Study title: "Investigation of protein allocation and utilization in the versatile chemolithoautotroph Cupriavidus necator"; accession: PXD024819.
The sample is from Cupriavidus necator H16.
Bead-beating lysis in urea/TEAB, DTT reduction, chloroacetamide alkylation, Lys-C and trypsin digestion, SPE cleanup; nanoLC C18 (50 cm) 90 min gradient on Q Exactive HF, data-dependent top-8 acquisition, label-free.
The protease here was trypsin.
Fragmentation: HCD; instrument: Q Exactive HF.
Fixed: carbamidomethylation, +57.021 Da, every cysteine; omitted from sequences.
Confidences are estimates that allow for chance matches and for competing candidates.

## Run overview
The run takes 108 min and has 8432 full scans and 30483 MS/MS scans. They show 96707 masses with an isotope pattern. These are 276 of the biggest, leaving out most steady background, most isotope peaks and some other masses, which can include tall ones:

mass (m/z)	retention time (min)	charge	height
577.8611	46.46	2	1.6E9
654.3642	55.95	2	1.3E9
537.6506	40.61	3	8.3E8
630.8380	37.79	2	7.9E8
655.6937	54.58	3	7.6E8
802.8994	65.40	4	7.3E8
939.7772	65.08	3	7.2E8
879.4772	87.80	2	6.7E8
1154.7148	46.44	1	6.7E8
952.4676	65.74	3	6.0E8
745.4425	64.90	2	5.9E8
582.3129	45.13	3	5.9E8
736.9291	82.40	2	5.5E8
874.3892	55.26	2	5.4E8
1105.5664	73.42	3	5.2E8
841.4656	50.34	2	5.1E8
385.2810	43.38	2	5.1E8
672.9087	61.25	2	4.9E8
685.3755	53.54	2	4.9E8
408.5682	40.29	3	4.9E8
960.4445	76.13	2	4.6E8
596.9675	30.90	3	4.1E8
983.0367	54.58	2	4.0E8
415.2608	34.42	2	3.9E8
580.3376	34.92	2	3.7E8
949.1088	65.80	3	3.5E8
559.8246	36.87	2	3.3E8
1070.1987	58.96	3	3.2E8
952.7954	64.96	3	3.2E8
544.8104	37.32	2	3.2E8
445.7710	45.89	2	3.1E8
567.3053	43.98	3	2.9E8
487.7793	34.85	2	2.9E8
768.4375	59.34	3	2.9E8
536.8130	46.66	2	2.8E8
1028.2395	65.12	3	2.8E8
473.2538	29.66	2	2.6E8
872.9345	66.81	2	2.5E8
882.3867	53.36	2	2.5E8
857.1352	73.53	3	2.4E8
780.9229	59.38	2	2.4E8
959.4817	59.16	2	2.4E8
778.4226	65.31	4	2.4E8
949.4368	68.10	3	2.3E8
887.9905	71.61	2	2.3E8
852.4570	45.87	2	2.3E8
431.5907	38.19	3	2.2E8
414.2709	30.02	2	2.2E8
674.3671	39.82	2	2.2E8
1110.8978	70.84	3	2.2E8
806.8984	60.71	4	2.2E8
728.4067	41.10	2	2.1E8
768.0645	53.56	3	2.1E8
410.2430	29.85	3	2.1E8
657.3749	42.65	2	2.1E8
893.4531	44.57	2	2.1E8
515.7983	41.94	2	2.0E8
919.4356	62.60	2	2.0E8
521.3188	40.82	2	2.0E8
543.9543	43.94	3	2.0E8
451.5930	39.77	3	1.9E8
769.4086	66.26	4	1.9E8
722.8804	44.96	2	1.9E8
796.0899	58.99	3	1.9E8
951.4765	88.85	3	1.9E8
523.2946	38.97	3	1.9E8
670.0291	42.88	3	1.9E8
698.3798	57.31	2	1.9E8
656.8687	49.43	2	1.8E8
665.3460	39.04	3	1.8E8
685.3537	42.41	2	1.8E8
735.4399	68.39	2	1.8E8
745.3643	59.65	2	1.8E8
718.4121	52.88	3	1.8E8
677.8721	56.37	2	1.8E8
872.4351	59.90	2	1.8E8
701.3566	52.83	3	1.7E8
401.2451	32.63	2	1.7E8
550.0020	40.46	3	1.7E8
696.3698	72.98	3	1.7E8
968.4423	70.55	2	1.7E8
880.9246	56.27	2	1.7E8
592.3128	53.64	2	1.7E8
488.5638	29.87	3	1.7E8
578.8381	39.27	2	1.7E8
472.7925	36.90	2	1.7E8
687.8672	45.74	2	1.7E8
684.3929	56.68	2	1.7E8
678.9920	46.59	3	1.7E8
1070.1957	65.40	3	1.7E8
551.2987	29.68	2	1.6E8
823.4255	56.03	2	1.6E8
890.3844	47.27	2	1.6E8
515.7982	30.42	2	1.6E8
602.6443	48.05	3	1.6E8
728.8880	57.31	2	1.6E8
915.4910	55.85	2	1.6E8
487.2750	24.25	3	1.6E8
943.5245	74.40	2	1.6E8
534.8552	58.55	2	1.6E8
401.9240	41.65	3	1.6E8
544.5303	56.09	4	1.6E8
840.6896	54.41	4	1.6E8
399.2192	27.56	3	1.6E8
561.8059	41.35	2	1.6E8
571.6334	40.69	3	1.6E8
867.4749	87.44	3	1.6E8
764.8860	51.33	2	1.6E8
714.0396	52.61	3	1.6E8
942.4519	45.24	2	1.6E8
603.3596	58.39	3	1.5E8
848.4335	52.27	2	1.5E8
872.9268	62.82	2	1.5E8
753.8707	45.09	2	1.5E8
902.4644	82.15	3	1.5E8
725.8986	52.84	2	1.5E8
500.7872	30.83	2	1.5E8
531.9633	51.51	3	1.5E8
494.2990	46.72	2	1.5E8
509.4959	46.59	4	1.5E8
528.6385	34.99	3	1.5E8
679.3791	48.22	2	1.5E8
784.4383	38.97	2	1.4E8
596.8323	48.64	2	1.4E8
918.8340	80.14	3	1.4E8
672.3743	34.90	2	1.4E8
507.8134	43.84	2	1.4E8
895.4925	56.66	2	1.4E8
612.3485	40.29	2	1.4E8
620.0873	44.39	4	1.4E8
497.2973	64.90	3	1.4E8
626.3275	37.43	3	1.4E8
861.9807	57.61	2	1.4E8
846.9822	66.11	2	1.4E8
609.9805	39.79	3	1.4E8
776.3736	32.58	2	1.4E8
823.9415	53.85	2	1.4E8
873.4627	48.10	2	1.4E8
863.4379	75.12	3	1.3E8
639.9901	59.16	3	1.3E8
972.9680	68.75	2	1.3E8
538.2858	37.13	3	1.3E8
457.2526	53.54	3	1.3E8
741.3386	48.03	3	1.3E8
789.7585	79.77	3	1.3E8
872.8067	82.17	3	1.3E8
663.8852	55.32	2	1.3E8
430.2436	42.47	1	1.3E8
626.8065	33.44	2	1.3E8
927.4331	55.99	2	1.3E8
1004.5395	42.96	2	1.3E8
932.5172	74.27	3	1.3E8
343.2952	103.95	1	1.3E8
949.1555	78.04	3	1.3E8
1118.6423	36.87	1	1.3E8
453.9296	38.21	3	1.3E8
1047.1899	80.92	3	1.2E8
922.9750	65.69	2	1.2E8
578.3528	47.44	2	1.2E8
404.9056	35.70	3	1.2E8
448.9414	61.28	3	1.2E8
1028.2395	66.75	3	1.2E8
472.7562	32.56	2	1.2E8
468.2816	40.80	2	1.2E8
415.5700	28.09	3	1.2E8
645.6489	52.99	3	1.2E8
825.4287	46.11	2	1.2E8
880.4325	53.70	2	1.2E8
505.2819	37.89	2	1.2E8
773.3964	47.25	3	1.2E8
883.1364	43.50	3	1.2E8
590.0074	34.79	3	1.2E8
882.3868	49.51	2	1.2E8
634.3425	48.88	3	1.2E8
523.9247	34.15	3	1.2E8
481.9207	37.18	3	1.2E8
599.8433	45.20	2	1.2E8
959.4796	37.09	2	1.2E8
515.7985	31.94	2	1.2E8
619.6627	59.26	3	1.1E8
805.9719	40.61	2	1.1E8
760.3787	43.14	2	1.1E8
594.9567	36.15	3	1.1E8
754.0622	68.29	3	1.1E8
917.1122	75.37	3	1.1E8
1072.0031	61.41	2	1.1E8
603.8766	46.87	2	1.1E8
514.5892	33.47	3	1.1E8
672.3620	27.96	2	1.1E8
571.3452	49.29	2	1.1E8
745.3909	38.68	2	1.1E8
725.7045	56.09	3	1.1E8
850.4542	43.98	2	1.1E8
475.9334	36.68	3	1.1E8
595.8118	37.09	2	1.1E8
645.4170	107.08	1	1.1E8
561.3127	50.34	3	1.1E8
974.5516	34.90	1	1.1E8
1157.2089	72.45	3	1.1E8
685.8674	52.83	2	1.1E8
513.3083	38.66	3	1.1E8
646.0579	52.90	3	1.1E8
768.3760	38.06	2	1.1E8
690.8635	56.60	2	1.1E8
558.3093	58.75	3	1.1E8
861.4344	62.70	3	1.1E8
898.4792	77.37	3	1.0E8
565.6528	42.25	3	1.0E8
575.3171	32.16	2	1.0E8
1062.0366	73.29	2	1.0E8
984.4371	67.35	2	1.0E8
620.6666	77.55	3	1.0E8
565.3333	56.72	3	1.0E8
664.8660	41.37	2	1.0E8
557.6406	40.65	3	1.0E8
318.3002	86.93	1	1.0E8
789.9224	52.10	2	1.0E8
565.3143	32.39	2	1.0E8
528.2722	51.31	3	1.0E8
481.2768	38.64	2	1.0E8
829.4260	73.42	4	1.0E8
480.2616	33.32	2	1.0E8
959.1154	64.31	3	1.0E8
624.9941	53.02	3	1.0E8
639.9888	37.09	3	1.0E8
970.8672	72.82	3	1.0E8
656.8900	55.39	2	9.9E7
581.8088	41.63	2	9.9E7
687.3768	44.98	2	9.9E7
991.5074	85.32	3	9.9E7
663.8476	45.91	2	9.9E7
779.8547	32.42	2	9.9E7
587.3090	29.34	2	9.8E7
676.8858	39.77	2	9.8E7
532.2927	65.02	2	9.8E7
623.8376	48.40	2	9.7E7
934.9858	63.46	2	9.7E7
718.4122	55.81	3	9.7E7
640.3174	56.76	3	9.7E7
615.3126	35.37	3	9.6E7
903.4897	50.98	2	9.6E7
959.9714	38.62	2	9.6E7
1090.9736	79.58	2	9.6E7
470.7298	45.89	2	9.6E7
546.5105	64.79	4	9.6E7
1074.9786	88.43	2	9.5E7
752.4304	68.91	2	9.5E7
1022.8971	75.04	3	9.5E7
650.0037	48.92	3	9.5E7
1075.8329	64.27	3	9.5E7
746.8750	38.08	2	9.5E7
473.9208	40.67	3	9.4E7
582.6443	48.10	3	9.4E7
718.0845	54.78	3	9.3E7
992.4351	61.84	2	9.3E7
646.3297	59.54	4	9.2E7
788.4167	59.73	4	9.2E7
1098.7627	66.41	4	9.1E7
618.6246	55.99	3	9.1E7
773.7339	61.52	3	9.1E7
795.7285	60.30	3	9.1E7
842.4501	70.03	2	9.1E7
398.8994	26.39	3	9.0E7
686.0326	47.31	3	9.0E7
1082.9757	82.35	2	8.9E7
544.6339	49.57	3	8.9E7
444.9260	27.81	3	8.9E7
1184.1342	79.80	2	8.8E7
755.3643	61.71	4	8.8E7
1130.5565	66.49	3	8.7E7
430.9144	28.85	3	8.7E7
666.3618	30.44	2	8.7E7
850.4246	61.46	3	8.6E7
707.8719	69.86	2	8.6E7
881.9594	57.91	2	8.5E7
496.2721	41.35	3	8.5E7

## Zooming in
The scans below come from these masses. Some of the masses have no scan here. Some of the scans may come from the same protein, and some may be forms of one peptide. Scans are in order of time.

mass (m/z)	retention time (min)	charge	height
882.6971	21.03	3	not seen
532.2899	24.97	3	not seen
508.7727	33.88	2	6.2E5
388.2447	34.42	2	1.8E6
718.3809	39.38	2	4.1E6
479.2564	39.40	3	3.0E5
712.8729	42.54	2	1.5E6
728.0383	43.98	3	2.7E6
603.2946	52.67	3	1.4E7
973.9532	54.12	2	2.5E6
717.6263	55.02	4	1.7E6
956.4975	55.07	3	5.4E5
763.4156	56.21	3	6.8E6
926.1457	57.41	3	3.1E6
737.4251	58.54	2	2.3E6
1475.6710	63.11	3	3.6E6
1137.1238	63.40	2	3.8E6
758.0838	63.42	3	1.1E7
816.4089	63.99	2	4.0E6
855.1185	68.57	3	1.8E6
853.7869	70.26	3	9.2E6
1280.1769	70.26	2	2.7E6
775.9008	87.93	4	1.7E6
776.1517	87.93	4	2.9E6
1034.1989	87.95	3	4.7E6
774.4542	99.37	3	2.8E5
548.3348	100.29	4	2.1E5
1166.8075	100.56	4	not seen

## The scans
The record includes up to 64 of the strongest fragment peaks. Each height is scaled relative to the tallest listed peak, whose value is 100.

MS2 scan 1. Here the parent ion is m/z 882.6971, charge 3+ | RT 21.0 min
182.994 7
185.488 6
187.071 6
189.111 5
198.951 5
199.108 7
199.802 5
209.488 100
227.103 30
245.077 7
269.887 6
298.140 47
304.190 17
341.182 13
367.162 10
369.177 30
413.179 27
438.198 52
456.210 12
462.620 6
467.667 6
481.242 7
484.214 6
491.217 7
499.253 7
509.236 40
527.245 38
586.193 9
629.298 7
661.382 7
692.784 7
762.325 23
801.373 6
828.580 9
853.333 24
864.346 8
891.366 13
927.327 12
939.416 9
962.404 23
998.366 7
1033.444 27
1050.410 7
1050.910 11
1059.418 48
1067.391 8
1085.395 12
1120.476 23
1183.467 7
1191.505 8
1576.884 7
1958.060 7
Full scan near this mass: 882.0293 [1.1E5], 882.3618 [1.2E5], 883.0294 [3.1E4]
Peak labels: -
Candidate: no reliable match

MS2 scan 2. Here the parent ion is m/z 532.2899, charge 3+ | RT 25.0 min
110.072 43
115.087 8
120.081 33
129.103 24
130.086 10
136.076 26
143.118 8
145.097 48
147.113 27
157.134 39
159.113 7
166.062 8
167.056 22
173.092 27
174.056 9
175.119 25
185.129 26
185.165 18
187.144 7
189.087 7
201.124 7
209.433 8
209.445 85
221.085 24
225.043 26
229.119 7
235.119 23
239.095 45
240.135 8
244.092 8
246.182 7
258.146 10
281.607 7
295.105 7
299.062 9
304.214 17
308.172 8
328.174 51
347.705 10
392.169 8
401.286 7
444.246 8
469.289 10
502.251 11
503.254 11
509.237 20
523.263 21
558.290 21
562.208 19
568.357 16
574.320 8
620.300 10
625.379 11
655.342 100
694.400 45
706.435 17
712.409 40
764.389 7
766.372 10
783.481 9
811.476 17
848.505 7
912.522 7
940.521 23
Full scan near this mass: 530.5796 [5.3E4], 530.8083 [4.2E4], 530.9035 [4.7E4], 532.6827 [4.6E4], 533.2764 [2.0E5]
Peak labels: 147.113 -> y1 +K | 444.246 -> y4 +PAE | 558.290 -> y6 +GG | 655.342 -> y7 +P | 328.174 -> y7++ | 469.289 -> b5 | 568.357 -> b6 +V | 625.379 -> b7 +G | 712.409 -> b8 +S | 811.476 -> b9 +V | 940.521 -> b10 +E | 129.103 -> y1-H2O | 130.086 -> y1-NH3 | 258.146 -> y2-H2O | 766.372 -> y8-H2O | 694.400 -> b8-H2O | 347.705 -> b8-H2O++ | 783.481 -> a9 | 912.522 -> a10 | 509.237 -> internal PGGPAE
Candidate: ARGALVGSVEPGGPAEK
Confidence in the match: very strong, 99%

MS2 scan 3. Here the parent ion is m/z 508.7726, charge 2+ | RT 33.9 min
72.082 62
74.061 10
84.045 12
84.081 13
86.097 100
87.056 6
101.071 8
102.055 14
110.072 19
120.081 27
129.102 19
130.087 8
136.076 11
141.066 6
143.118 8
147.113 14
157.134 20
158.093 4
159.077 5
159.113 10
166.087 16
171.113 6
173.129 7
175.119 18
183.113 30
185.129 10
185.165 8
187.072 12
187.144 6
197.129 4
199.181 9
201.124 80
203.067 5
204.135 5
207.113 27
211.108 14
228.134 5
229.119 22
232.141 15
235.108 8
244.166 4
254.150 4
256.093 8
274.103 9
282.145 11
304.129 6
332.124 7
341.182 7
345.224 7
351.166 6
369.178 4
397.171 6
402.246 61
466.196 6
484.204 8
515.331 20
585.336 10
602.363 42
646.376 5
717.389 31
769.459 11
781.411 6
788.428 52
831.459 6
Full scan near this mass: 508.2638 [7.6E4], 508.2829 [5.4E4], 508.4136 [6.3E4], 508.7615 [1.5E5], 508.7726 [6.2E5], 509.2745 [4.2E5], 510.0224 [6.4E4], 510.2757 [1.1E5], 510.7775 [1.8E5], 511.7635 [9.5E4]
Peak labels: 175.119 -> y1 +R | 232.141 -> y2 +G | 345.224 -> y3 +L | 402.246 -> y4 +G | 515.331 -> y5 +L | 602.363 -> y6 +S | 717.389 -> y7 +D | 788.428 -> y8 +A | 229.119 -> b2 +EV | 158.093 -> y1-NH3 | 585.336 -> y6-NH3 | 211.108 -> b2-H2O | 282.145 -> b3-H2O | 397.171 -> b4-H2O | 484.204 -> b5-H2O | 102.055 -> a1 | 201.124 -> a2 | 143.118 -> internal VA-CO | 159.077 -> internal AD-CO | 171.113 -> internal VA | 187.072 -> internal AD | 203.067 -> internal DS | 228.134 -> internal GLG | 256.093 -> internal ADS-H2O | 274.103 -> internal ADS | 72.082 -> imm V | 84.045 -> imm E-H2O | 86.097 -> imm L/I
Candidate: EVADSLGLGR
Confidence in the match: very strong, 99%

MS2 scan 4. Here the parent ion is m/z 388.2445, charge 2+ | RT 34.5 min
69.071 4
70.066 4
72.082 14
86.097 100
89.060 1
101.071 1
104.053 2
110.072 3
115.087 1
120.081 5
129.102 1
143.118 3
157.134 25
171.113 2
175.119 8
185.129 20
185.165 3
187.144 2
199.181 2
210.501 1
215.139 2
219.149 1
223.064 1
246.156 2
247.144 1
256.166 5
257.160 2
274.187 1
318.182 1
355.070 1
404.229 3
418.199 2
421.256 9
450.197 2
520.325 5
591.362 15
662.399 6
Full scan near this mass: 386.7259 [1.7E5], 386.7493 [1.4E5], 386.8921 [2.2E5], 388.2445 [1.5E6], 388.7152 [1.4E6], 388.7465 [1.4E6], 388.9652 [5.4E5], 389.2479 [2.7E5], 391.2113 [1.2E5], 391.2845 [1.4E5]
Peak labels: 175.119 -> y1 +R | 274.187 -> y2 +V | 421.256 -> y3 +F | 520.325 -> y4 +V | 591.362 -> y5 +A | 662.399 -> y6 +A | 185.129 -> b2 +IA | 256.166 -> b3 +A | 257.160 -> y2-NH3 | 404.229 -> y3-NH3 | 157.134 -> a2 | 143.118 -> internal AV-CO | 171.113 -> internal AV | 219.149 -> internal VF-CO | 247.144 -> internal VF | 318.182 -> internal AVF | 72.082 -> imm V | 86.097 -> imm L/I | 120.081 -> imm F
Candidate: IAAVFVR
Confidence in the match: very strong, 99%

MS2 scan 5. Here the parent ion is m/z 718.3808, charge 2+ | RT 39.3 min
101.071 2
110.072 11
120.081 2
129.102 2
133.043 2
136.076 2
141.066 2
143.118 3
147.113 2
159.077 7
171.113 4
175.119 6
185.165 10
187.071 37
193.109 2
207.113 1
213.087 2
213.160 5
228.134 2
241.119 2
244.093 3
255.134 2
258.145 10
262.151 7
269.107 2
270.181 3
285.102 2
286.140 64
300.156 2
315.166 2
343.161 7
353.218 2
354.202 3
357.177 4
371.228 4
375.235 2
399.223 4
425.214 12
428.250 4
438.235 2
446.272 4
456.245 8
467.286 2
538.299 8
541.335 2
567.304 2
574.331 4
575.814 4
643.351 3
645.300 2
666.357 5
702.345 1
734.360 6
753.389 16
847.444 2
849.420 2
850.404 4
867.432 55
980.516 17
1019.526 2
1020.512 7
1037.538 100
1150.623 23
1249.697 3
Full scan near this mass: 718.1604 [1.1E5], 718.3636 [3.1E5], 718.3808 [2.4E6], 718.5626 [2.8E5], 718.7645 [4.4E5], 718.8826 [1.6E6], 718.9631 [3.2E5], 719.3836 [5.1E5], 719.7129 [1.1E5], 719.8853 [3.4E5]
Peak labels: 175.119 -> y1 +R | 262.151 -> y2 +S | 425.214 -> y3 +Y | 538.299 -> y4 +I | 666.357 -> y5 +Q | 753.389 -> y6 +S | 867.432 -> y7 +N | 980.516 -> y8 +I | 1037.538 -> y9 +G | 1150.623 -> y10 +I | 575.814 -> y10++ | 1249.697 -> y11 +V | 187.071 -> b2 +GE | 286.140 -> b3 +V | 399.223 -> b4 +I | 456.245 -> b5 +G | 849.420 -> y7-H2O | 850.404 -> y7-NH3 | 1019.526 -> y9-H2O | 1020.512 -> y9-NH3 | 567.304 -> y10-NH3++ | 438.235 -> b5-H2O | 159.077 -> a2 | 258.145 -> a3 | 371.228 -> a4 | 428.250 -> a5 | 143.118 -> internal IG-CO | 171.113 -> internal IG | 185.165 -> internal VI-CO | 213.160 -> internal VI | 228.134 -> internal IN | 270.181 -> internal VIG | 315.166 -> internal INS | 101.071 -> imm Q | 136.076 -> imm Y
Candidate: GEVIGINSQIYSR
Confidence in the match: very strong, 99%

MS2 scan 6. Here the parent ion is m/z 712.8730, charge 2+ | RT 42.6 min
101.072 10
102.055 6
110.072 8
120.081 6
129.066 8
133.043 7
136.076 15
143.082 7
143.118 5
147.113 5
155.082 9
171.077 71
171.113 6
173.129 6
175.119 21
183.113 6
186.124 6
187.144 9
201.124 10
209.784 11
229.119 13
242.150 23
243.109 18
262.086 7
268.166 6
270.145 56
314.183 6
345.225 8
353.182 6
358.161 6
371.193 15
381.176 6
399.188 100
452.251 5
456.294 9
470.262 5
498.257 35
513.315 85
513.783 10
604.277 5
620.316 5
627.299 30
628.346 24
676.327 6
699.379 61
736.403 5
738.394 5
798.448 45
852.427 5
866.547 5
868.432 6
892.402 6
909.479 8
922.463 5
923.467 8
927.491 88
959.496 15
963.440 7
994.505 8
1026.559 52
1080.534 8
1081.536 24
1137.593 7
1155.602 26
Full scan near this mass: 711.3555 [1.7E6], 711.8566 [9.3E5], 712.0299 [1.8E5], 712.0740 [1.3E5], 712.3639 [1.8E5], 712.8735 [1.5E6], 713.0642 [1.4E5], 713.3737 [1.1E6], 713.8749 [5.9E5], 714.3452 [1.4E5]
Peak labels: 175.119 -> y1 +R | 456.294 -> y4 +PAL | 513.315 -> y5 +G | 628.346 -> y6 +D | 699.379 -> y7 +A | 798.448 -> y8 +V | 927.491 -> y9 +E | 1026.559 -> y10 +V | 513.783 -> y10++ | 1155.602 -> y11 +E | 171.077 -> b2 +[Delta:H(2)C(2)]-SG | 270.145 -> b3 +V | 399.188 -> b4 +E | 498.257 -> b5 +V | 627.299 -> b6 +E | 909.479 -> y9-H2O | 1137.593 -> y11-H2O | 381.176 -> b4-H2O | 143.082 -> a2 | 242.150 -> a3 | 371.193 -> a4 | 470.262 -> a5 | 143.118 -> internal VA-CO | 155.082 -> internal GP | 171.113 -> internal VA | 201.124 -> internal VE-CO | 229.119 -> internal VE | 358.161 -> internal EVE | 102.055 -> imm E
Candidate: [Delta:H(2)C(2)]-SGVEVEVADGPALR
Confidence in the match: strong, 85%

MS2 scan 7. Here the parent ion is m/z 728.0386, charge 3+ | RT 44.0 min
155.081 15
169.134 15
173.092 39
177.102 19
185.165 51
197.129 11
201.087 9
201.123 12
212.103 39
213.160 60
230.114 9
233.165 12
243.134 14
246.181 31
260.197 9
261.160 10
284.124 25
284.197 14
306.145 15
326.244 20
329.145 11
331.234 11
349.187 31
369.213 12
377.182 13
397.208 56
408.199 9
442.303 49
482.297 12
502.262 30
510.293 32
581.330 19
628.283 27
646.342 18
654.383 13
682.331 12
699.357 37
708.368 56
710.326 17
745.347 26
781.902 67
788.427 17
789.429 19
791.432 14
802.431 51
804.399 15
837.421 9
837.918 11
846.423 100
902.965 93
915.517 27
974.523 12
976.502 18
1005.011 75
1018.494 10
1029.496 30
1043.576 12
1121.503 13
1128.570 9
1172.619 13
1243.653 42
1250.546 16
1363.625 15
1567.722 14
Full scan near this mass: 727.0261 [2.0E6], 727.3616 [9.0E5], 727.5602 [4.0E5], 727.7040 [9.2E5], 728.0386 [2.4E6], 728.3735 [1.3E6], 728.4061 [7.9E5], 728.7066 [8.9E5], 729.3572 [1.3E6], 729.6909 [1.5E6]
Peak labels: -
Candidate: no reliable match
Part of the spectrum fits: VILVGNLGADPETR (2+), giving 213.160 -> b2 | 326.244 -> b3 | 502.262 -> y4 | 745.347 -> y7 | 1029.496 -> y10 | 1128.570 -> y11

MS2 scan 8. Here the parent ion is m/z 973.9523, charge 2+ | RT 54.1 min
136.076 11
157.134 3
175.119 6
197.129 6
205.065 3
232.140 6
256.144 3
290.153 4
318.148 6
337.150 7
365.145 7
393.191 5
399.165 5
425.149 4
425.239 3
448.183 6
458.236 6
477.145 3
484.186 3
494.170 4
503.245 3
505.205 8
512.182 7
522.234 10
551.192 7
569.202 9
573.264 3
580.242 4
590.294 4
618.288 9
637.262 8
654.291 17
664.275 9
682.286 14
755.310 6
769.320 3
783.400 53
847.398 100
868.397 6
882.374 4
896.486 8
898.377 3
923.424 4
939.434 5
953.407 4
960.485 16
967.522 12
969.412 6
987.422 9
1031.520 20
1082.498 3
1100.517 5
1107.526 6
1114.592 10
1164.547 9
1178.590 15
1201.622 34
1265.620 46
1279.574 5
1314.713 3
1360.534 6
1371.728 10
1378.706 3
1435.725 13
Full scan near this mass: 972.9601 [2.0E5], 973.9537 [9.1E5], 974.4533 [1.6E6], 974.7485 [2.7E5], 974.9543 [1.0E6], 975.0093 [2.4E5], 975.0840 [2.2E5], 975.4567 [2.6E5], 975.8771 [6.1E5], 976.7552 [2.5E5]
Peak labels: 175.119 -> y1 +R | 393.191 -> y3 +AM[Oxidation] | 522.234 -> y4 +E | 637.262 -> y5 +D | 847.398 -> y7 +PI | 960.485 -> y8 +I | 1031.520 -> y9 +A | 1178.590 -> y10 +F | 1265.620 -> y11 +S | 1378.706 -> y12 +I | 1435.725 -> y13 +G | 365.145 -> b4 | 512.182 -> b5 +M[Oxidation] | 569.202 -> b6 +G | 682.286 -> b7 +I | 769.320 -> b8 +S | 987.422 -> b10 +FA | 1100.517 -> b11 +I | 458.236 -> y4-CH4SO | 505.205 -> y4-NH3 | 573.264 -> y5-CH4SO | 783.400 -> y7-CH4SO | 896.486 -> y8-CH4SO | 967.522 -> y9-CH4SO | 1114.592 -> y10-CH4SO | 1201.622 -> y11-CH4SO | 1314.713 -> y12-CH4SO | 1371.728 -> y13-CH4SO | 448.183 -> b5-CH4SO | 494.170 -> b5-H2O | 551.192 -> b6-H2O | 618.288 -> b7-CH4SO | 664.275 -> b7-H2O | 898.377 -> b9-H2O | 923.424 -> b10-CH4SO | 969.412 -> b10-H2O | 1082.498 -> b11-H2O | 337.150 -> a4 | 484.186 -> a5 | 654.291 -> a7 | 205.065 -> internal M[Oxidation]G | 318.148 -> internal M[Oxidation]GI | 425.149 -> internal GGYM[Oxidation] | 136.076 -> imm Y
Candidate: SGGYM[Oxidation]GISFAIPIDEAM[Oxidation]R
Confidence in the match: very strong, 99%

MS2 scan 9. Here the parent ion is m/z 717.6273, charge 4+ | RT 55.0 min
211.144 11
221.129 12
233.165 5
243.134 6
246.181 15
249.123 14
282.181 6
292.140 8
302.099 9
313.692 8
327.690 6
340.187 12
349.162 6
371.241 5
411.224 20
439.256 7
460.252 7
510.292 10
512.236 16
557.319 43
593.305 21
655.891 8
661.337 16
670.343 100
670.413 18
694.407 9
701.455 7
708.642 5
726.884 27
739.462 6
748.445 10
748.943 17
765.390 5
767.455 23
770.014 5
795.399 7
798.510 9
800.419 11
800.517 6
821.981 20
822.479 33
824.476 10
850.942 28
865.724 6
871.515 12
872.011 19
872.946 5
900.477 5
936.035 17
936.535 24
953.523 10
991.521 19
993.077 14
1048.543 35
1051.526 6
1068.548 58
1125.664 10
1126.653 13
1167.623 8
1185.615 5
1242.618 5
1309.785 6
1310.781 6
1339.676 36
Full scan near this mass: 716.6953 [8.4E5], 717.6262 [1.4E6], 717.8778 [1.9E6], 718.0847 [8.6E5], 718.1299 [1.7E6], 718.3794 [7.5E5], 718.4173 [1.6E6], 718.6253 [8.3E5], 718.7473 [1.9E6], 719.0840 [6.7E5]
Peak labels: 460.252 -> y4 | 795.399 -> y7 +STF | 991.521 -> y9 +PV | 1048.543 -> y10 +G | 593.305 -> y11++ +H | 1242.618 -> y12 +G | 1339.676 -> y13 +P | 670.343 -> y13++ | 726.884 -> y14++ +I | 800.419 -> y15++ +F | 850.942 -> y16++ +T | 900.477 -> y17++ +V | 371.241 -> b3 +TRL | 557.319 -> b4 +W | 327.690 -> b5++ +P | 767.455 -> b6 +L | 824.476 -> b7 +G | 953.523 -> b8 +E | 1068.548 -> b9 +D | 1167.623 -> b10 +V | 661.337 -> y13-H2O++ | 1051.526 -> b9-NH3 | 739.462 -> a6 | 211.144 -> internal PL | 221.129 -> internal TF-CO | 249.123 -> internal TF | 292.140 -> internal PGH | 302.099 -> internal GED | 349.162 -> internal PGHG | 512.236 -> internal PLGED
Candidate: TRLWPLGEDVTFIPGHGPVSTFGVER
Confidence in the match: very strong, 99%
Probable co-eluting peptide: APIEVFSVAINNVKPVVEVK (3+), giving 246.181 -> y2 | 282.181 -> b3 | 411.224 -> b4 | 510.292 -> b5 | 670.413 -> y6 | 798.510 -> y7 | 1125.664 -> y10 | 1309.785 -> y12

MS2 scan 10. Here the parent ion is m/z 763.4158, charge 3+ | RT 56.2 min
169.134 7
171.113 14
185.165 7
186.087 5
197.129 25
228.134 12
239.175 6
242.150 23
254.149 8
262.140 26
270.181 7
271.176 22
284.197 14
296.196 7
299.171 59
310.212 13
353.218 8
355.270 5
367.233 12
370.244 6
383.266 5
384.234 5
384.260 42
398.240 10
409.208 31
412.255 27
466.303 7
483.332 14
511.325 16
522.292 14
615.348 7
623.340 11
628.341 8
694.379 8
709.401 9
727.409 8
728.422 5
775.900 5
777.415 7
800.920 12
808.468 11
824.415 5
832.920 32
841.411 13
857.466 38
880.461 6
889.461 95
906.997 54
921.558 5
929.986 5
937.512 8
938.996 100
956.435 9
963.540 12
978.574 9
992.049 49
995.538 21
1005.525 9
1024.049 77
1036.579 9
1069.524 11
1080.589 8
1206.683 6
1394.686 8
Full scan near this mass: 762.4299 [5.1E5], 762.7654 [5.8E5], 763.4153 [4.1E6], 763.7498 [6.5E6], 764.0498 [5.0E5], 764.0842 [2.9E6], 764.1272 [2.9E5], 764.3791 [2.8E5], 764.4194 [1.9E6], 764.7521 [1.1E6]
Peak labels: 262.140 -> y2 +DK | 409.208 -> y3 +F | 522.292 -> y4 +L | 623.340 -> y5 +T | 694.379 -> y6 +A | 841.411 -> y7 +M[Oxidation] | 956.435 -> y8 +D | 1069.524 -> y9 +I | 1394.686 -> y12 +PID | 775.900 -> y13++ +R | 832.920 -> y14++ +N | 889.461 -> y15++ +I | 938.996 -> y16++ +V | 995.538 -> y17++ +L | 1024.049 -> y18++ +G | 1080.589 -> y19++ +L | 242.150 -> b3 +GAL | 299.171 -> b4 +G | 412.255 -> b5 +L | 511.325 -> b6 +V | 777.415 -> y7-CH4SO | 1005.525 -> y9-CH4SO | 800.920 -> y14-CH4SO++ | 857.466 -> y15-CH4SO++ | 880.461 -> y15-H2O++ | 906.997 -> y16-CH4SO++ | 929.986 -> y16-H2O++ | 963.540 -> y17-CH4SO++ | 992.049 -> y18-CH4SO++ | 271.176 -> a4 | 384.260 -> a5 | 483.332 -> a6 | 171.113 -> internal LG | 228.134 -> internal IN | 270.181 -> internal GLV | 284.197 -> internal LGL | 383.266 -> internal LGLV | 384.234 -> internal INR
Candidate: GALGLVINRPIDIDM[Oxidation]ATLFDK
Confidence in the match: very strong, 99%

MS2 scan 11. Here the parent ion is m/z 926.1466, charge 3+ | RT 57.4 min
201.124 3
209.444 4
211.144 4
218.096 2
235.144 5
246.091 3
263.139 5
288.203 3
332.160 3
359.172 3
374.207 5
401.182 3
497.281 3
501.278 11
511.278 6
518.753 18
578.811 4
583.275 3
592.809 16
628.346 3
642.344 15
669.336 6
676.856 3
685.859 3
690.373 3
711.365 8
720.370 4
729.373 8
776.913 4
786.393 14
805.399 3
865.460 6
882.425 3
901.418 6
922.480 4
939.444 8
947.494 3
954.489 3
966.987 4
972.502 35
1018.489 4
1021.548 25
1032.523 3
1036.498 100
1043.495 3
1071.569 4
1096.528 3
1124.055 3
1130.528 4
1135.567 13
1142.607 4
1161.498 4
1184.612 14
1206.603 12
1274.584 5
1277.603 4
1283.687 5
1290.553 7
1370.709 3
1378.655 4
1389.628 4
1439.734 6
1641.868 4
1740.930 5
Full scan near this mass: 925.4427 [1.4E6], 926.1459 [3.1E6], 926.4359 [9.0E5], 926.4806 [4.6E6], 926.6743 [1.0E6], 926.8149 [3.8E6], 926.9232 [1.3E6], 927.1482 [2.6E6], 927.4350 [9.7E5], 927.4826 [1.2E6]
Peak labels: 583.275 -> y5 | 882.425 -> y8 +GLE | 939.444 -> y9 +G | 1036.498 -> y10 +P | 518.753 -> y10++ | 1135.567 -> y11 +V | 1206.603 -> y12 +A | 669.336 -> b6 | 865.460 -> b8 +PV | 922.480 -> b9 +G | 1021.548 -> b10 +V | 511.278 -> b10++ | 1184.612 -> b11 +Y | 592.809 -> b11++ | 1283.687 -> b12 +V | 642.344 -> b12++ | 1370.709 -> b13 +S | 685.859 -> b13++ | 729.373 -> b14++ +S | 1641.868 -> b16 +LA | 1740.930 -> b17 +V | 972.502 -> y10-CH4SO | 1018.489 -> y10-H2O | 1071.569 -> y11-CH4SO | 1142.607 -> y12-CH4SO | 947.494 -> y19-H2O++ | 676.856 -> b13-H2O++ | 1439.734 -> b14-H2O | 720.370 -> b14-H2O++ | 776.913 -> b15-H2O++ | 201.124 -> internal SL | 235.144 -> internal VY-CO | 263.139 -> internal VY
Candidate: GFVLHDPVGVYVSSLAVPGGLEM[Oxidation]TTSK
Confidence in the match: very strong, 99%

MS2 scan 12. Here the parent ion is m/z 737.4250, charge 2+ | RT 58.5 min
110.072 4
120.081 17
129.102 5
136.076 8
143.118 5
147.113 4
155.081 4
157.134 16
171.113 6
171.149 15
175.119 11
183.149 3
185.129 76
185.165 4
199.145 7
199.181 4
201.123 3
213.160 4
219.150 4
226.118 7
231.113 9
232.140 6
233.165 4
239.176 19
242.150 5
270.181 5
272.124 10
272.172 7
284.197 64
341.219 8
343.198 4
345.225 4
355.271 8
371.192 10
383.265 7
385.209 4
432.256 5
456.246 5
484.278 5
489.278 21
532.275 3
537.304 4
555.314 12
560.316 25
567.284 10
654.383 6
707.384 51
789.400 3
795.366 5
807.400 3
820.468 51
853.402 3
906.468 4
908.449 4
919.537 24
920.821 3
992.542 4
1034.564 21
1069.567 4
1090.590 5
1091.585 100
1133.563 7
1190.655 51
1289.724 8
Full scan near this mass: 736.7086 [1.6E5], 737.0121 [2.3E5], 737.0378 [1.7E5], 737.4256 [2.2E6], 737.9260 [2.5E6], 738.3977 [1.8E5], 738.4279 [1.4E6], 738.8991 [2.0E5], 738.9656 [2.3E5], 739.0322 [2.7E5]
Peak labels: 175.119 -> y1 +R | 232.140 -> y2 +G | 345.225 -> y3 +I | 432.256 -> y4 +S | 489.278 -> y5 +G | 560.316 -> y6 +A | 707.384 -> y7 +F | 820.468 -> y8 +L | 919.537 -> y9 +V | 1034.564 -> y10 +D | 1091.585 -> y11 +G | 1190.655 -> y12 +V | 1289.724 -> y13 +V | 185.129 -> b2 +LA | 284.197 -> b3 +V | 383.265 -> b4 +V | 555.314 -> b6 +GD | 654.383 -> b7 +V | 537.304 -> b6-H2O | 157.134 -> a2 | 355.271 -> a4 | 143.118 -> internal AV-CO | 171.113 -> internal AV | 171.149 -> internal VV-CO | 185.165 -> internal VL-CO | 199.145 -> internal VV | 201.123 -> internal SI | 213.160 -> internal VL | 270.181 -> internal AVV | 272.124 -> internal VGD | 371.192 -> internal VVGD | 385.209 -> internal GDVL | 120.081 -> imm F
Candidate: LAVVGDVLFAGSIGR
Confidence in the match: very strong, 99%

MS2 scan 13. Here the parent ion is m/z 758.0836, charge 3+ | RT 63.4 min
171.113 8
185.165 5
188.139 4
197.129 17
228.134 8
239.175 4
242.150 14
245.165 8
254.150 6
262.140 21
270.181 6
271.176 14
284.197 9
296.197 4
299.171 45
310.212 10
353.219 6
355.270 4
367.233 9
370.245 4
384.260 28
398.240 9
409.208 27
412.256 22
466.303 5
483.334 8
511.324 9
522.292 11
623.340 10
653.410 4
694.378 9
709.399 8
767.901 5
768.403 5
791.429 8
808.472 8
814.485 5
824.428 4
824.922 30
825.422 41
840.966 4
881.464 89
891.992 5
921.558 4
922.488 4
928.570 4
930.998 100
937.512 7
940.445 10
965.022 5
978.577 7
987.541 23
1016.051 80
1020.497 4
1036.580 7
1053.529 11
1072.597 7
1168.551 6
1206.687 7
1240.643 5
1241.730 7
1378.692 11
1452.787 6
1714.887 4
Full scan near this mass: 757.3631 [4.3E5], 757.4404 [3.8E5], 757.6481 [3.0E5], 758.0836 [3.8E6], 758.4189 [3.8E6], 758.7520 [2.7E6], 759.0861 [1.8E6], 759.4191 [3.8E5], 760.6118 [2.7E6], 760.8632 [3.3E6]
Against scan 10, the neutral mass is about 16.00 Da lighter. The peaks in common include scan 10's b4, b5, b6, y2, y3, y4, y5 and y6. Shifted by that mass, divided by the ion's charge: scan 10's y7 to 825.422, y8 to 940.445, y9 to 1053.529, y12 to 1378.692, y13++ to 767.901.
Peak labels: 262.140 -> y2 +DK | 409.208 -> y3 +F | 522.292 -> y4 +L | 623.340 -> y5 +T | 694.378 -> y6 +A | 825.422 -> y7 +M | 940.445 -> y8 +D | 1053.529 -> y9 +I | 1168.551 -> y10 +D | 1378.692 -> y12 +PI | 767.901 -> y13++ +R | 824.922 -> y14++ +N | 881.464 -> y15++ +I | 930.998 -> y16++ +V | 987.541 -> y17++ +L | 1016.051 -> y18++ +G | 1072.597 -> y19++ +L | 242.150 -> b3 +GAL | 299.171 -> b4 +G | 412.256 -> b5 +L | 511.324 -> b6 +V | 922.488 -> y16-NH3++ | 271.176 -> a4 | 384.260 -> a5 | 171.113 -> internal LG | 228.134 -> internal IN | 270.181 -> internal GLV | 284.197 -> internal LGL | 768.403 -> y13++ iso1
Candidate: GALGLVINRPIDIDMATLFDK
Confidence in the match: very strong, 99%

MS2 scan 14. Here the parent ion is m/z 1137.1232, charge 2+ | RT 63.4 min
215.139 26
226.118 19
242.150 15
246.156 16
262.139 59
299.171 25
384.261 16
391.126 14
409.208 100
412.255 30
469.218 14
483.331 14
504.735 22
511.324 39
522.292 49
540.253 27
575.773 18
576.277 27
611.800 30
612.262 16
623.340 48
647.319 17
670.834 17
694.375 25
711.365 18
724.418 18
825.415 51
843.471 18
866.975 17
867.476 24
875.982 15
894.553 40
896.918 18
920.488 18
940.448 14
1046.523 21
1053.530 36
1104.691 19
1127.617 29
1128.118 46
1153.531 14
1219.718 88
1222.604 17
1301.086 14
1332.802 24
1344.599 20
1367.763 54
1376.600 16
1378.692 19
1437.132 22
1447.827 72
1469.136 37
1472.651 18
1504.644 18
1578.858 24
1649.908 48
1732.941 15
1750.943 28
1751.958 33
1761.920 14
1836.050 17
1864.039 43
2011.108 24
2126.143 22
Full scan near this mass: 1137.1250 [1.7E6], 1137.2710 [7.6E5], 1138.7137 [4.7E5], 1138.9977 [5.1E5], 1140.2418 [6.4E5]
Peak labels: 262.139 -> y2 +DK | 409.208 -> y3 +F | 522.292 -> y4 +L | 623.340 -> y5 +T | 694.375 -> y6 +A | 825.415 -> y7 +M | 940.448 -> y8 +D | 1053.530 -> y9 +I | 1378.692 -> y12 +PID | 1761.920 -> y15 +INR | 242.150 -> b3 +GAL | 299.171 -> b4 +G | 412.255 -> b5 +L | 511.324 -> b6 +V | 894.553 -> b9 +INR | 1104.691 -> b11 +PI | 1219.718 -> b12 +D | 1332.802 -> b13 +I | 1447.827 -> b14 +D | 724.418 -> b14++ | 1578.858 -> b15 +M | 1649.908 -> b16 +A | 1750.943 -> b17 +T | 875.982 -> b17++ | 1864.039 -> b18 +L | 2011.108 -> b19 +F | 2126.143 -> b20 +D | 575.773 -> y10-H2O++ | 1732.941 -> b17-H2O | 866.975 -> b17-H2O++ | 384.261 -> a5 | 483.331 -> a6 | 1836.050 -> a18 | 1127.617 -> p-H2O++ | 1128.118 -> p-NH3++ | 215.139 -> internal TL | 576.277 -> y10-H2O++ iso1 | 867.476 -> b17-H2O++ iso1 | 1751.958 -> b17 iso1
Candidate: GALGLVINRPIDIDMATLFDK with an M+1 precursor
Confidence in the match: very strong, 99%

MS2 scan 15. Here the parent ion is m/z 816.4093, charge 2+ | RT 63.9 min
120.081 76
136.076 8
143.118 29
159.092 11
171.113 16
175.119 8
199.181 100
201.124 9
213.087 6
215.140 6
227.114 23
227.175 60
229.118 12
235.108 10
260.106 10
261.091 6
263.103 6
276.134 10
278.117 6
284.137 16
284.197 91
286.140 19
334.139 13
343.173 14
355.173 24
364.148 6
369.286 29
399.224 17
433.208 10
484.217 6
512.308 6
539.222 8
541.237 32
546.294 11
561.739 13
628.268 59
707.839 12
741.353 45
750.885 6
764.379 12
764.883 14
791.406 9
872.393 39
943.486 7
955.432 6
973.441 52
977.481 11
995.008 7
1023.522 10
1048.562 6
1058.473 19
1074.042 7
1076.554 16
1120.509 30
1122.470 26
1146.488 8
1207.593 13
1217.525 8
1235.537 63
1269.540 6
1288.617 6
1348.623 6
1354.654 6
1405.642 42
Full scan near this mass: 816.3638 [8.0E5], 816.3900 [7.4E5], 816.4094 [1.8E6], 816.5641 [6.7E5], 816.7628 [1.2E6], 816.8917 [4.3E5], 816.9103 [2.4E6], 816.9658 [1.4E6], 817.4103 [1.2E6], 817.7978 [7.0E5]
Peak labels: 227.114 -> y2 +HA | 284.137 -> y3 +G | 355.173 -> y4 +A | 484.217 -> y5 +E | 541.237 -> y6 +G | 628.268 -> y7 +S | 741.353 -> y8 +L | 872.393 -> y9 +M | 973.441 -> y10 +T | 1120.509 -> y11 +F | 1235.537 -> y12 +D | 1348.623 -> y13 +I | 1405.642 -> y14 +G | 227.175 -> b2 +LL | 284.197 -> b3 +G | 512.308 -> b5 +ID | 955.432 -> y10-H2O | 1217.525 -> y12-H2O | 199.181 -> a2 | 143.118 -> internal LG-CO | 171.113 -> internal LG | 201.124 -> internal LS | 229.118 -> internal ID | 235.108 -> internal DF-CO | 263.103 -> internal DF | 286.140 -> internal GID | 364.148 -> internal DFT | 399.224 -> internal LGID | 433.208 -> internal GIDF | 120.081 -> imm F
Candidate: LLGIDFTMLSGEAGHA
Confidence in the match: very strong, 99%

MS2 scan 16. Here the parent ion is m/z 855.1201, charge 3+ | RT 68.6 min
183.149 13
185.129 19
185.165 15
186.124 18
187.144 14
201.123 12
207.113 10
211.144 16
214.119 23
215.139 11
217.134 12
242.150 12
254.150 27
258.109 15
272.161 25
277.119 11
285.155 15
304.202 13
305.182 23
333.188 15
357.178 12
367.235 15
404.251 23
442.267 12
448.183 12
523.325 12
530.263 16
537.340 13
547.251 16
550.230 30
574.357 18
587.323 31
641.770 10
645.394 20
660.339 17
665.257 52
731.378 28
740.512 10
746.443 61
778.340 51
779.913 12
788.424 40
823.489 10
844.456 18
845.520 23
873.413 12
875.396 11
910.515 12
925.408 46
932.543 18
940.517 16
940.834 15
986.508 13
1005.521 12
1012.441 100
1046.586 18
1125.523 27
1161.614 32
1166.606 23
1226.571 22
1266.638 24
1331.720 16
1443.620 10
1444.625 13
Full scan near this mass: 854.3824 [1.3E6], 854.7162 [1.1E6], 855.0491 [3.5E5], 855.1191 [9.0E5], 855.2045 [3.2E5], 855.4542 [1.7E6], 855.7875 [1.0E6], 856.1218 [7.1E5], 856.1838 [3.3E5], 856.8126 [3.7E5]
Peak labels: 305.182 -> y3 +SAK | 404.251 -> y4 +V | 574.357 -> y6 +GI | 645.394 -> y7 +A | 746.443 -> y8 +T | 932.543 -> y10 +SV | 1046.586 -> y11 +N | 1161.614 -> y12 +D | 1331.720 -> y14 +GL | 788.424 -> y16++ +PF | 258.109 -> b3 +AGE | 448.183 -> b4 +W[Trp->Kynurenin] | 547.251 -> b5 +V | 660.339 -> b6 +L | 731.378 -> b7 +A | 844.456 -> b8 +I | 201.123 -> y2-NH3 | 779.913 -> y16-NH3++ | 242.150 -> internal AIG | 254.150 -> internal VTA-H2O | 272.161 -> internal VTA | 530.263 -> internal PFGLD
Candidate: AGEW[Trp->Kynurenin]VLAIGSPFGLDNSVTAGIVSAK
Confidence in the match: strong, 90%

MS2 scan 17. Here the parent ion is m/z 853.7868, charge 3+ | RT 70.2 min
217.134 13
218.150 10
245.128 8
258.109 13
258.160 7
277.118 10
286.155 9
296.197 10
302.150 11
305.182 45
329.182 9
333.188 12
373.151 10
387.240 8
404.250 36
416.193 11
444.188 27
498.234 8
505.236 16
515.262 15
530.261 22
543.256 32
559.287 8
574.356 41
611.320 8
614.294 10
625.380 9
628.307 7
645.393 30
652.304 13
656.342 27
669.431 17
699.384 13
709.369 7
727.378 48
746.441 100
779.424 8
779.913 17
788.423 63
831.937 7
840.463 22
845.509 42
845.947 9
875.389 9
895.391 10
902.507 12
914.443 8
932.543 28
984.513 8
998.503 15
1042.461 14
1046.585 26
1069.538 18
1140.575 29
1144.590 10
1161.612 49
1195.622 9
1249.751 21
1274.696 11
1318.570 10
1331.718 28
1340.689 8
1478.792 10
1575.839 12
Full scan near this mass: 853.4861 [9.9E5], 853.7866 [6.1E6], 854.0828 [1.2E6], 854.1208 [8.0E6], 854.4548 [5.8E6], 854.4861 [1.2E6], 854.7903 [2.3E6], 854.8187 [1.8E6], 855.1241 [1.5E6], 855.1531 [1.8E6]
Against scan 16, the neutral mass is about 4.00 Da lighter. Recurring here: that scan's y6, y7, y8, y10, y11, y12, y14 and y16++. Moved by the same mass: scan 16's b4 to 444.188, b5 to 543.256, b6 to 656.342, b7 to 727.378, b8 to 840.463.
Peak labels: 218.150 -> y2 +AK | 305.182 -> y3 +S | 404.250 -> y4 +V | 574.356 -> y6 +GI | 645.393 -> y7 +A | 746.441 -> y8 +T | 845.509 -> y9 +V | 932.543 -> y10 +S | 1046.585 -> y11 +N | 1161.612 -> y12 +D | 1274.696 -> y13 +L | 1331.718 -> y14 +G | 1478.792 -> y15 +F | 1575.839 -> y16 +P | 788.423 -> y16++ | 831.937 -> y17++ +S | 258.109 -> b3 +AGE | 444.188 -> b4 +W | 543.256 -> b5 +V | 656.342 -> b6 +L | 727.378 -> b7 +A | 840.463 -> b8 +I | 984.513 -> b10 +GS | 1144.590 -> y12-NH3 | 779.424 -> y16-H2O++ | 779.913 -> y16-NH3++ | 709.369 -> b7-H2O | 416.193 -> a4 | 515.262 -> a5 | 699.384 -> a7 | 217.134 -> internal PF-CO | 245.128 -> internal PF | 258.160 -> internal WV-CO | 286.155 -> internal WV | 302.150 -> internal PFG | 329.182 -> internal AIGS | 373.151 -> internal GEW | 530.261 -> internal PFGLD
Candidate: AGEWVLAIGSPFGLDNSVTAGIVSAK
Confidence in the match: very strong, 99%

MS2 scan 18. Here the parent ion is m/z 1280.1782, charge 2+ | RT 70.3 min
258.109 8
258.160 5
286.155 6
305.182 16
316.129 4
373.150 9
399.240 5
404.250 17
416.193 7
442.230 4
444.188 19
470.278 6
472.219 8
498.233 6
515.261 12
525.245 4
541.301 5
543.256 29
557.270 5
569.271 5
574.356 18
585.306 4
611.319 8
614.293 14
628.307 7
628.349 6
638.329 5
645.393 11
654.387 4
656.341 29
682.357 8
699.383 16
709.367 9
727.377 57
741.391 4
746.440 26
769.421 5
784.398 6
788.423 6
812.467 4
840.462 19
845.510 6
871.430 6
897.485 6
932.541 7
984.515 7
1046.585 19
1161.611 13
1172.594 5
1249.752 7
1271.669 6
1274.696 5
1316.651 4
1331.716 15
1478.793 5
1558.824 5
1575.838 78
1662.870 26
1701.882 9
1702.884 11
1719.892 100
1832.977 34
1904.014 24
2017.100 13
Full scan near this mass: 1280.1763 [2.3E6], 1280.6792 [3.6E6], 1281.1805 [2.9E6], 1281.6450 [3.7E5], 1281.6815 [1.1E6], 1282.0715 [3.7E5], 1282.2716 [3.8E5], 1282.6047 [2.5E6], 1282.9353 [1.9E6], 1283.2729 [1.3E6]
Same neutral mass as scan 17, in a different charge state and at about the same time. The peaks in common include scan 17's y10, y11, y12, y13, y14, y15, y16 and y16++.
Peak labels: 305.182 -> y3 +SAK | 404.250 -> y4 +V | 574.356 -> y6 +GI | 645.393 -> y7 +A | 746.440 -> y8 +T | 845.510 -> y9 +V | 932.541 -> y10 +S | 1046.585 -> y11 +N | 1161.611 -> y12 +D | 1274.696 -> y13 +L | 1331.716 -> y14 +G | 1478.793 -> y15 +F | 1575.838 -> y16 +P | 788.423 -> y16++ | 1662.870 -> y17 +S | 1719.892 -> y18 +G | 1832.977 -> y19 +I | 1904.014 -> y20 +A | 2017.100 -> y21 +L | 258.109 -> b3 +AGE | 444.188 -> b4 +W | 543.256 -> b5 +V | 656.341 -> b6 +L | 727.377 -> b7 +A | 840.462 -> b8 +I | 897.485 -> b9 +G | 984.515 -> b10 +S | 1558.824 -> y16-NH3 | 1701.882 -> y18-H2O | 525.245 -> b5-H2O | 638.329 -> b6-H2O | 709.367 -> b7-H2O | 416.193 -> a4 | 515.261 -> a5 | 628.349 -> a6 | 699.383 -> a7 | 812.467 -> a8 | 1271.669 -> p-NH3++ | 258.160 -> internal WV-CO | 286.155 -> internal WV | 316.129 -> internal EW | 373.150 -> internal GEW | 399.240 -> internal WVL | 470.278 -> internal WVLA | 472.219 -> internal GEWV | 1702.884 -> y18-H2O iso1
Candidate: AGEWVLAIGSPFGLDNSVTAGIVSAK
Confidence in the match: very strong, 99%

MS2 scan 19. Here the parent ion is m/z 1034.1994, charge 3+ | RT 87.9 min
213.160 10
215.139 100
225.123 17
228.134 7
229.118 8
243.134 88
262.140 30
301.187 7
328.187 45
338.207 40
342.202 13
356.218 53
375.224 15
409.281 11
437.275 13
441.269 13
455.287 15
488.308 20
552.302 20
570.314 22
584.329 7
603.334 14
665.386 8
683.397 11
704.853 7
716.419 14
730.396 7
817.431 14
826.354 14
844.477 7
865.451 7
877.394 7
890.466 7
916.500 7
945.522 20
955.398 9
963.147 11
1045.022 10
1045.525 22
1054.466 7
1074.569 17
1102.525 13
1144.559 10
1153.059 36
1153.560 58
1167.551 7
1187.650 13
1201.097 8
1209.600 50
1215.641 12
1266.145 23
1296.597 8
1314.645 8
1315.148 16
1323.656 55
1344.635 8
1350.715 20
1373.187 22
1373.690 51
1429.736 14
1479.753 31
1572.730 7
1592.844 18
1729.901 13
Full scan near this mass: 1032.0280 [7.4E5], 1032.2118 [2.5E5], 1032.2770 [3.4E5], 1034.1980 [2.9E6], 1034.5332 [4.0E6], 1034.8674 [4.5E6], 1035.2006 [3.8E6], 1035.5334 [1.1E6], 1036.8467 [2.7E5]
Peak labels: 262.140 -> y2 +DK | 375.224 -> y3 +I | 488.308 -> y4 +L | 603.334 -> y5 +D | 716.419 -> y6 +L | 844.477 -> y7 +Q | 945.522 -> y8 +T | 1074.569 -> y9 +E | 1187.650 -> y10 +L | 1350.715 -> y11 +Y | 1479.753 -> y12 +E | 1592.844 -> y13 +I | 1729.901 -> y14 +H | 865.451 -> y14++ | 1045.022 -> y17++ +TEE | 1102.525 -> y18++ +D | 1153.059 -> y19++ +T | 1209.600 -> y20++ +L | 1266.145 -> y21++ +I | 1323.656 -> y22++ +D | 1373.187 -> y23++ +V | 1429.736 -> y24++ +L | 243.134 -> b2 +EI | 356.218 -> b3 +L | 455.287 -> b4 +V | 570.314 -> b5 +D | 683.397 -> b6 +I | 1201.097 -> y20-NH3++ | 1314.645 -> y22-H2O++ | 1315.148 -> y22-NH3++ | 225.123 -> b2-H2O | 338.207 -> b3-H2O | 437.275 -> b4-H2O | 552.302 -> b5-H2O | 665.386 -> b6-H2O | 215.139 -> a2 | 213.160 -> internal LV | 229.118 -> internal DI | 328.187 -> internal LVD | 342.202 -> internal DIL | 441.269 -> internal ILVD | 1045.525 -> y17++ iso1 | 1153.560 -> y19++ iso1 | 1373.690 -> y23++ iso1
Candidate: EILVDILTDTEEHIEYLETQLDLIDK
Confidence in the match: very strong, 99%

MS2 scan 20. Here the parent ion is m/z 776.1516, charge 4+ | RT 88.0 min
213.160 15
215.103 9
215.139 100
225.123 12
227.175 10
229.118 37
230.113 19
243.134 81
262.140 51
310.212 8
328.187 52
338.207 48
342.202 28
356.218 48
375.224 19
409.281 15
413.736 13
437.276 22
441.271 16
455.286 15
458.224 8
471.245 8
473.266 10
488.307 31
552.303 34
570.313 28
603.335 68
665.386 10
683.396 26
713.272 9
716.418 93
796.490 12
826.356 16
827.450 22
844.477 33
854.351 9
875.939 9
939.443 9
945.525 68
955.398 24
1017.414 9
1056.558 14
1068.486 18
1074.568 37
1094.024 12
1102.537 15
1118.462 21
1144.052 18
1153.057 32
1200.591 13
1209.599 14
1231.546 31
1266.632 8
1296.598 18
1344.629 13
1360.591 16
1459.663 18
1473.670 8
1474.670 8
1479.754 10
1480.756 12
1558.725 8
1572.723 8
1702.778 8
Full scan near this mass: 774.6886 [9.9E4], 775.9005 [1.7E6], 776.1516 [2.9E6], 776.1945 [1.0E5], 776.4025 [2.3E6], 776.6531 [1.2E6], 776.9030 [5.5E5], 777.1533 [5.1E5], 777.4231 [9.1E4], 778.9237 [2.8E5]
Peak labels: 262.140 -> y2 +DK | 375.224 -> y3 +I | 488.307 -> y4 +L | 603.335 -> y5 +D | 716.418 -> y6 +L | 844.477 -> y7 +Q | 945.525 -> y8 +T | 473.266 -> y8++ | 1074.568 -> y9 +E | 1479.754 -> y12 +EYL | 1102.537 -> y18++ | 1153.057 -> y19++ +T | 1209.599 -> y20++ +L | 243.134 -> b2 +EI | 356.218 -> b3 +L | 455.286 -> b4 +V | 570.313 -> b5 +D | 683.396 -> b6 +I | 875.939 -> b15++ | 827.450 -> y7-NH3 | 413.736 -> y7-H2O++ | 1056.558 -> y9-H2O | 1094.024 -> y18-NH3++ | 1144.052 -> y19-H2O++ | 1200.591 -> y20-H2O++ | 225.123 -> b2-H2O | 338.207 -> b3-H2O | 437.276 -> b4-H2O | 552.303 -> b5-H2O | 665.386 -> b6-H2O | 215.139 -> a2 | 213.160 -> internal LV | 215.103 -> internal VD | 227.175 -> internal IL | 229.118 -> internal DI | 230.113 -> internal TQ | 328.187 -> internal LVD | 342.202 -> internal DIL | 441.271 -> internal ILVD | 458.224 -> internal TQLD | 1480.756 -> y12 iso1
Candidate: EILVDILTDTEEHIEYLETQLDLIDK with an M+1 precursor
Confidence in the match: very strong, 99%

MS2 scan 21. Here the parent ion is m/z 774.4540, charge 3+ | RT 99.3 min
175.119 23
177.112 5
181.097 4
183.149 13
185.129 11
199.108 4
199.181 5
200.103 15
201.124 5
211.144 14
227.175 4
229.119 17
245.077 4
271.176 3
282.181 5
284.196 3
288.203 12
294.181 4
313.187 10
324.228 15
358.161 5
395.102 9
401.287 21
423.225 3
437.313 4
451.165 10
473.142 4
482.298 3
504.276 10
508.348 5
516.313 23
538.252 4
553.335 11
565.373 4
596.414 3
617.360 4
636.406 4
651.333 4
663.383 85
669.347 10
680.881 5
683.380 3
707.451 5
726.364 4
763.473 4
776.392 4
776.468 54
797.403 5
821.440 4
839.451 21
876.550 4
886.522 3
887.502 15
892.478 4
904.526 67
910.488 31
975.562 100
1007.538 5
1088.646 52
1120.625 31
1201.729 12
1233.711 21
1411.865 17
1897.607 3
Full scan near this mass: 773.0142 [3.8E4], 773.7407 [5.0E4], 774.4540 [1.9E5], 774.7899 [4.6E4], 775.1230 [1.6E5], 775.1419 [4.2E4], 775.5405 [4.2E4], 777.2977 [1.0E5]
Peak labels: 175.119 -> y1 +R | 288.203 -> y2 +I | 401.287 -> y3 +I | 516.313 -> y4 +D | 663.383 -> y5 +F | 776.468 -> y6 +I | 904.526 -> y7 +Q | 975.562 -> y8 +A | 1088.646 -> y9 +I | 1201.729 -> y10 +I | 1411.865 -> y12 +PL | 229.119 -> b2 +LD | 358.161 -> b3 +E | 669.347 -> b6 +PTL | 726.364 -> b7 +G | 839.451 -> b8 +L | 910.488 -> b9 +A | 1007.538 -> b10 +P | 1120.625 -> b11 +L | 1233.711 -> b12 +I | 271.176 -> y2-NH3 | 886.522 -> y7-H2O | 887.502 -> y7-NH3 | 538.252 -> b5-H2O | 651.333 -> b6-H2O | 821.440 -> b8-H2O | 892.478 -> b9-H2O | 201.124 -> a2 | 181.097 -> internal PT-H2O | 183.149 -> internal PL-CO | 185.129 -> internal LA | 199.108 -> internal PT | 199.181 -> internal LI-CO | 200.103 -> internal AQ | 211.144 -> internal PL | 227.175 -> internal LI | 245.077 -> internal DE | 282.181 -> internal LAP | 284.196 -> internal LGL | 313.187 -> internal IAQ | 324.228 -> internal PLI | 437.313 -> internal PLII | 482.298 -> internal PTLGL | 508.348 -> internal PLIIA | 553.335 -> internal PTLGLA | 636.406 -> internal PLIIAQ
Candidate: LDEPTLGLAPLIIAQIFDIIR
Confidence in the match: very strong, 99%

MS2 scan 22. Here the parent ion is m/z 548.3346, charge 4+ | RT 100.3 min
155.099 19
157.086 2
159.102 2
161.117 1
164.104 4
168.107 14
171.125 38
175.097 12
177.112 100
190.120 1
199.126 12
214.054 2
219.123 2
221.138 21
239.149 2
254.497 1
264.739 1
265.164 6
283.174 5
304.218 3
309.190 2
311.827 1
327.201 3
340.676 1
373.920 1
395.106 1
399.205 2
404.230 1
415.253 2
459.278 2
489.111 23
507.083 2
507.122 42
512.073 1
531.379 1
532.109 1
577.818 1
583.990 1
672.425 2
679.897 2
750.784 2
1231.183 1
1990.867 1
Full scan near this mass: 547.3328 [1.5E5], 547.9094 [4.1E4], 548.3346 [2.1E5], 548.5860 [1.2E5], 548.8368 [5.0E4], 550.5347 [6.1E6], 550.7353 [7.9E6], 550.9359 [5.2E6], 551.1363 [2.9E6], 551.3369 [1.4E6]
Peak labels: -
Candidate: no peptide assigned

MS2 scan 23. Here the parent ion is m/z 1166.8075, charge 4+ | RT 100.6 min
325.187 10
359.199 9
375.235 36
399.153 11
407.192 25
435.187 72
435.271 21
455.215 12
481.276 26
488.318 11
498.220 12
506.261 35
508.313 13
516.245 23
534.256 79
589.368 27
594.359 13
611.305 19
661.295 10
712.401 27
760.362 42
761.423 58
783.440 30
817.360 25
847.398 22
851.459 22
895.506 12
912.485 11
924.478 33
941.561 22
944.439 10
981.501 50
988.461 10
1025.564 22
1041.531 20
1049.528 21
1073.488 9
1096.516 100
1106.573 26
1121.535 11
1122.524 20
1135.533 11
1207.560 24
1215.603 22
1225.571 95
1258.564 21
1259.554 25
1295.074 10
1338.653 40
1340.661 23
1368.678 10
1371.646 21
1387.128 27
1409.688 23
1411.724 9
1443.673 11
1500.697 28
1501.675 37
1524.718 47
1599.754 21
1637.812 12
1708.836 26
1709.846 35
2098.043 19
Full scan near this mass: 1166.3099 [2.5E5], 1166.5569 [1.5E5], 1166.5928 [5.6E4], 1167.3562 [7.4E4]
Peak labels: -
Candidate: not identified

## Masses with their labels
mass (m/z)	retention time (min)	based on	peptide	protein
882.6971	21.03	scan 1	unassigned	-
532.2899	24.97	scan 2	ARGALVGSVEPGGPAEK	Probable periplasmic serine endoprotease DegP-like (Q0K8M8)
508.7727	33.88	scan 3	EVADSLGLGR	Probable periplasmic serine endoprotease DegP-like (Q0K8M8)
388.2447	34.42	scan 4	IAAVFVR	Probable periplasmic serine endoprotease DegP-like (Q0K8M8)
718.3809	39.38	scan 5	GEVIGINSQIYSR	Probable periplasmic serine endoprotease DegP-like (Q0K8M8)
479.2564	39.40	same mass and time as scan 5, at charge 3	GEVIGINSQIYSR	Probable periplasmic serine endoprotease DegP-like (Q0K8M8)
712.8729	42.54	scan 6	[Delta:H(2)C(2)]-SGVEVEVADGPALR	Probable periplasmic serine endoprotease DegP-like (Q0K8M8)
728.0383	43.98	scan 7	unassigned	-
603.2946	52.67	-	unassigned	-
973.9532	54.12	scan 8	SGGYM[Oxidation]GISFAIPIDEAM[Oxidation]R	Probable periplasmic serine endoprotease DegP-like (Q0K8M8)
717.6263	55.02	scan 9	TRLWPLGEDVTFIPGHGPVSTFGVER	gloB3
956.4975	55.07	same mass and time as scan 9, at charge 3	TRLWPLGEDVTFIPGHGPVSTFGVER	gloB3
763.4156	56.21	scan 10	GALGLVINRPIDIDM[Oxidation]ATLFDK	UPF0301 protein H16_A2916 (Q0K7M9)
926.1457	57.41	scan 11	GFVLHDPVGVYVSSLAVPGGLEM[Oxidation]TTSK	UPF0301 protein H16_A2916 (Q0K7M9)
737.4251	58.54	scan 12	LAVVGDVLFAGSIGR	gloB3
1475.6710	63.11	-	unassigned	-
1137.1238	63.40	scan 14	GALGLVINRPIDIDMATLFDK with an M+1 precursor	UPF0301 protein H16_A2916 (Q0K7M9)
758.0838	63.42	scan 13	GALGLVINRPIDIDMATLFDK	UPF0301 protein H16_A2916 (Q0K7M9)
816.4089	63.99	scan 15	LLGIDFTMLSGEAGHA	UPF0301 protein H16_A2916 (Q0K7M9)
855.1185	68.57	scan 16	AGEW[Trp->Kynurenin]VLAIGSPFGLDNSVTAGIVSAK	Probable periplasmic serine endoprotease DegP-like (Q0K8M8)
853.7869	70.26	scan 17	AGEWVLAIGSPFGLDNSVTAGIVSAK	Probable periplasmic serine endoprotease DegP-like (Q0K8M8)
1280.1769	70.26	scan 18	AGEWVLAIGSPFGLDNSVTAGIVSAK	Probable periplasmic serine endoprotease DegP-like (Q0K8M8)
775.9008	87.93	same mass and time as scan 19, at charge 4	EILVDILTDTEEHIEYLETQLDLIDK	bfr2
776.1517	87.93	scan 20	EILVDILTDTEEHIEYLETQLDLIDK with an M+1 precursor	bfr2
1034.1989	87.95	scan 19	EILVDILTDTEEHIEYLETQLDLIDK	bfr2
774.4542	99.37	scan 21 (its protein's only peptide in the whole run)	LDEPTLGLAPLIIAQIFDIIR	livF1 (rests on one peptide)
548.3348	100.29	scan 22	unassigned	-
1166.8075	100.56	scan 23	unassigned	-

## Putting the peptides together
- Scans 2, 3, 4, 5, 6, 8, 16, 17 and 18: 7 peptides of Probable periplasmic serine endoprotease DegP-like (H16_A2560, Q0K8M8). These scans cover residues 181-206, 237-267, 293-319, 422-435 and 470-476 of its 494 residues.
- Scans 9 and 12: 2 peptides of Hydroxyacylglutathione hydrolase (gloB3, Q0K5T1). These scans cover residues 146-160 and 177-202 of its 216 residues.
- Scans 10, 11, 13, 14 and 15: 3 peptides of UPF0301 protein H16_A2916 (H16_A2916, Q0K7M9). These scans cover residues 43-63, 89-115 and 178-193 of its 193 residues.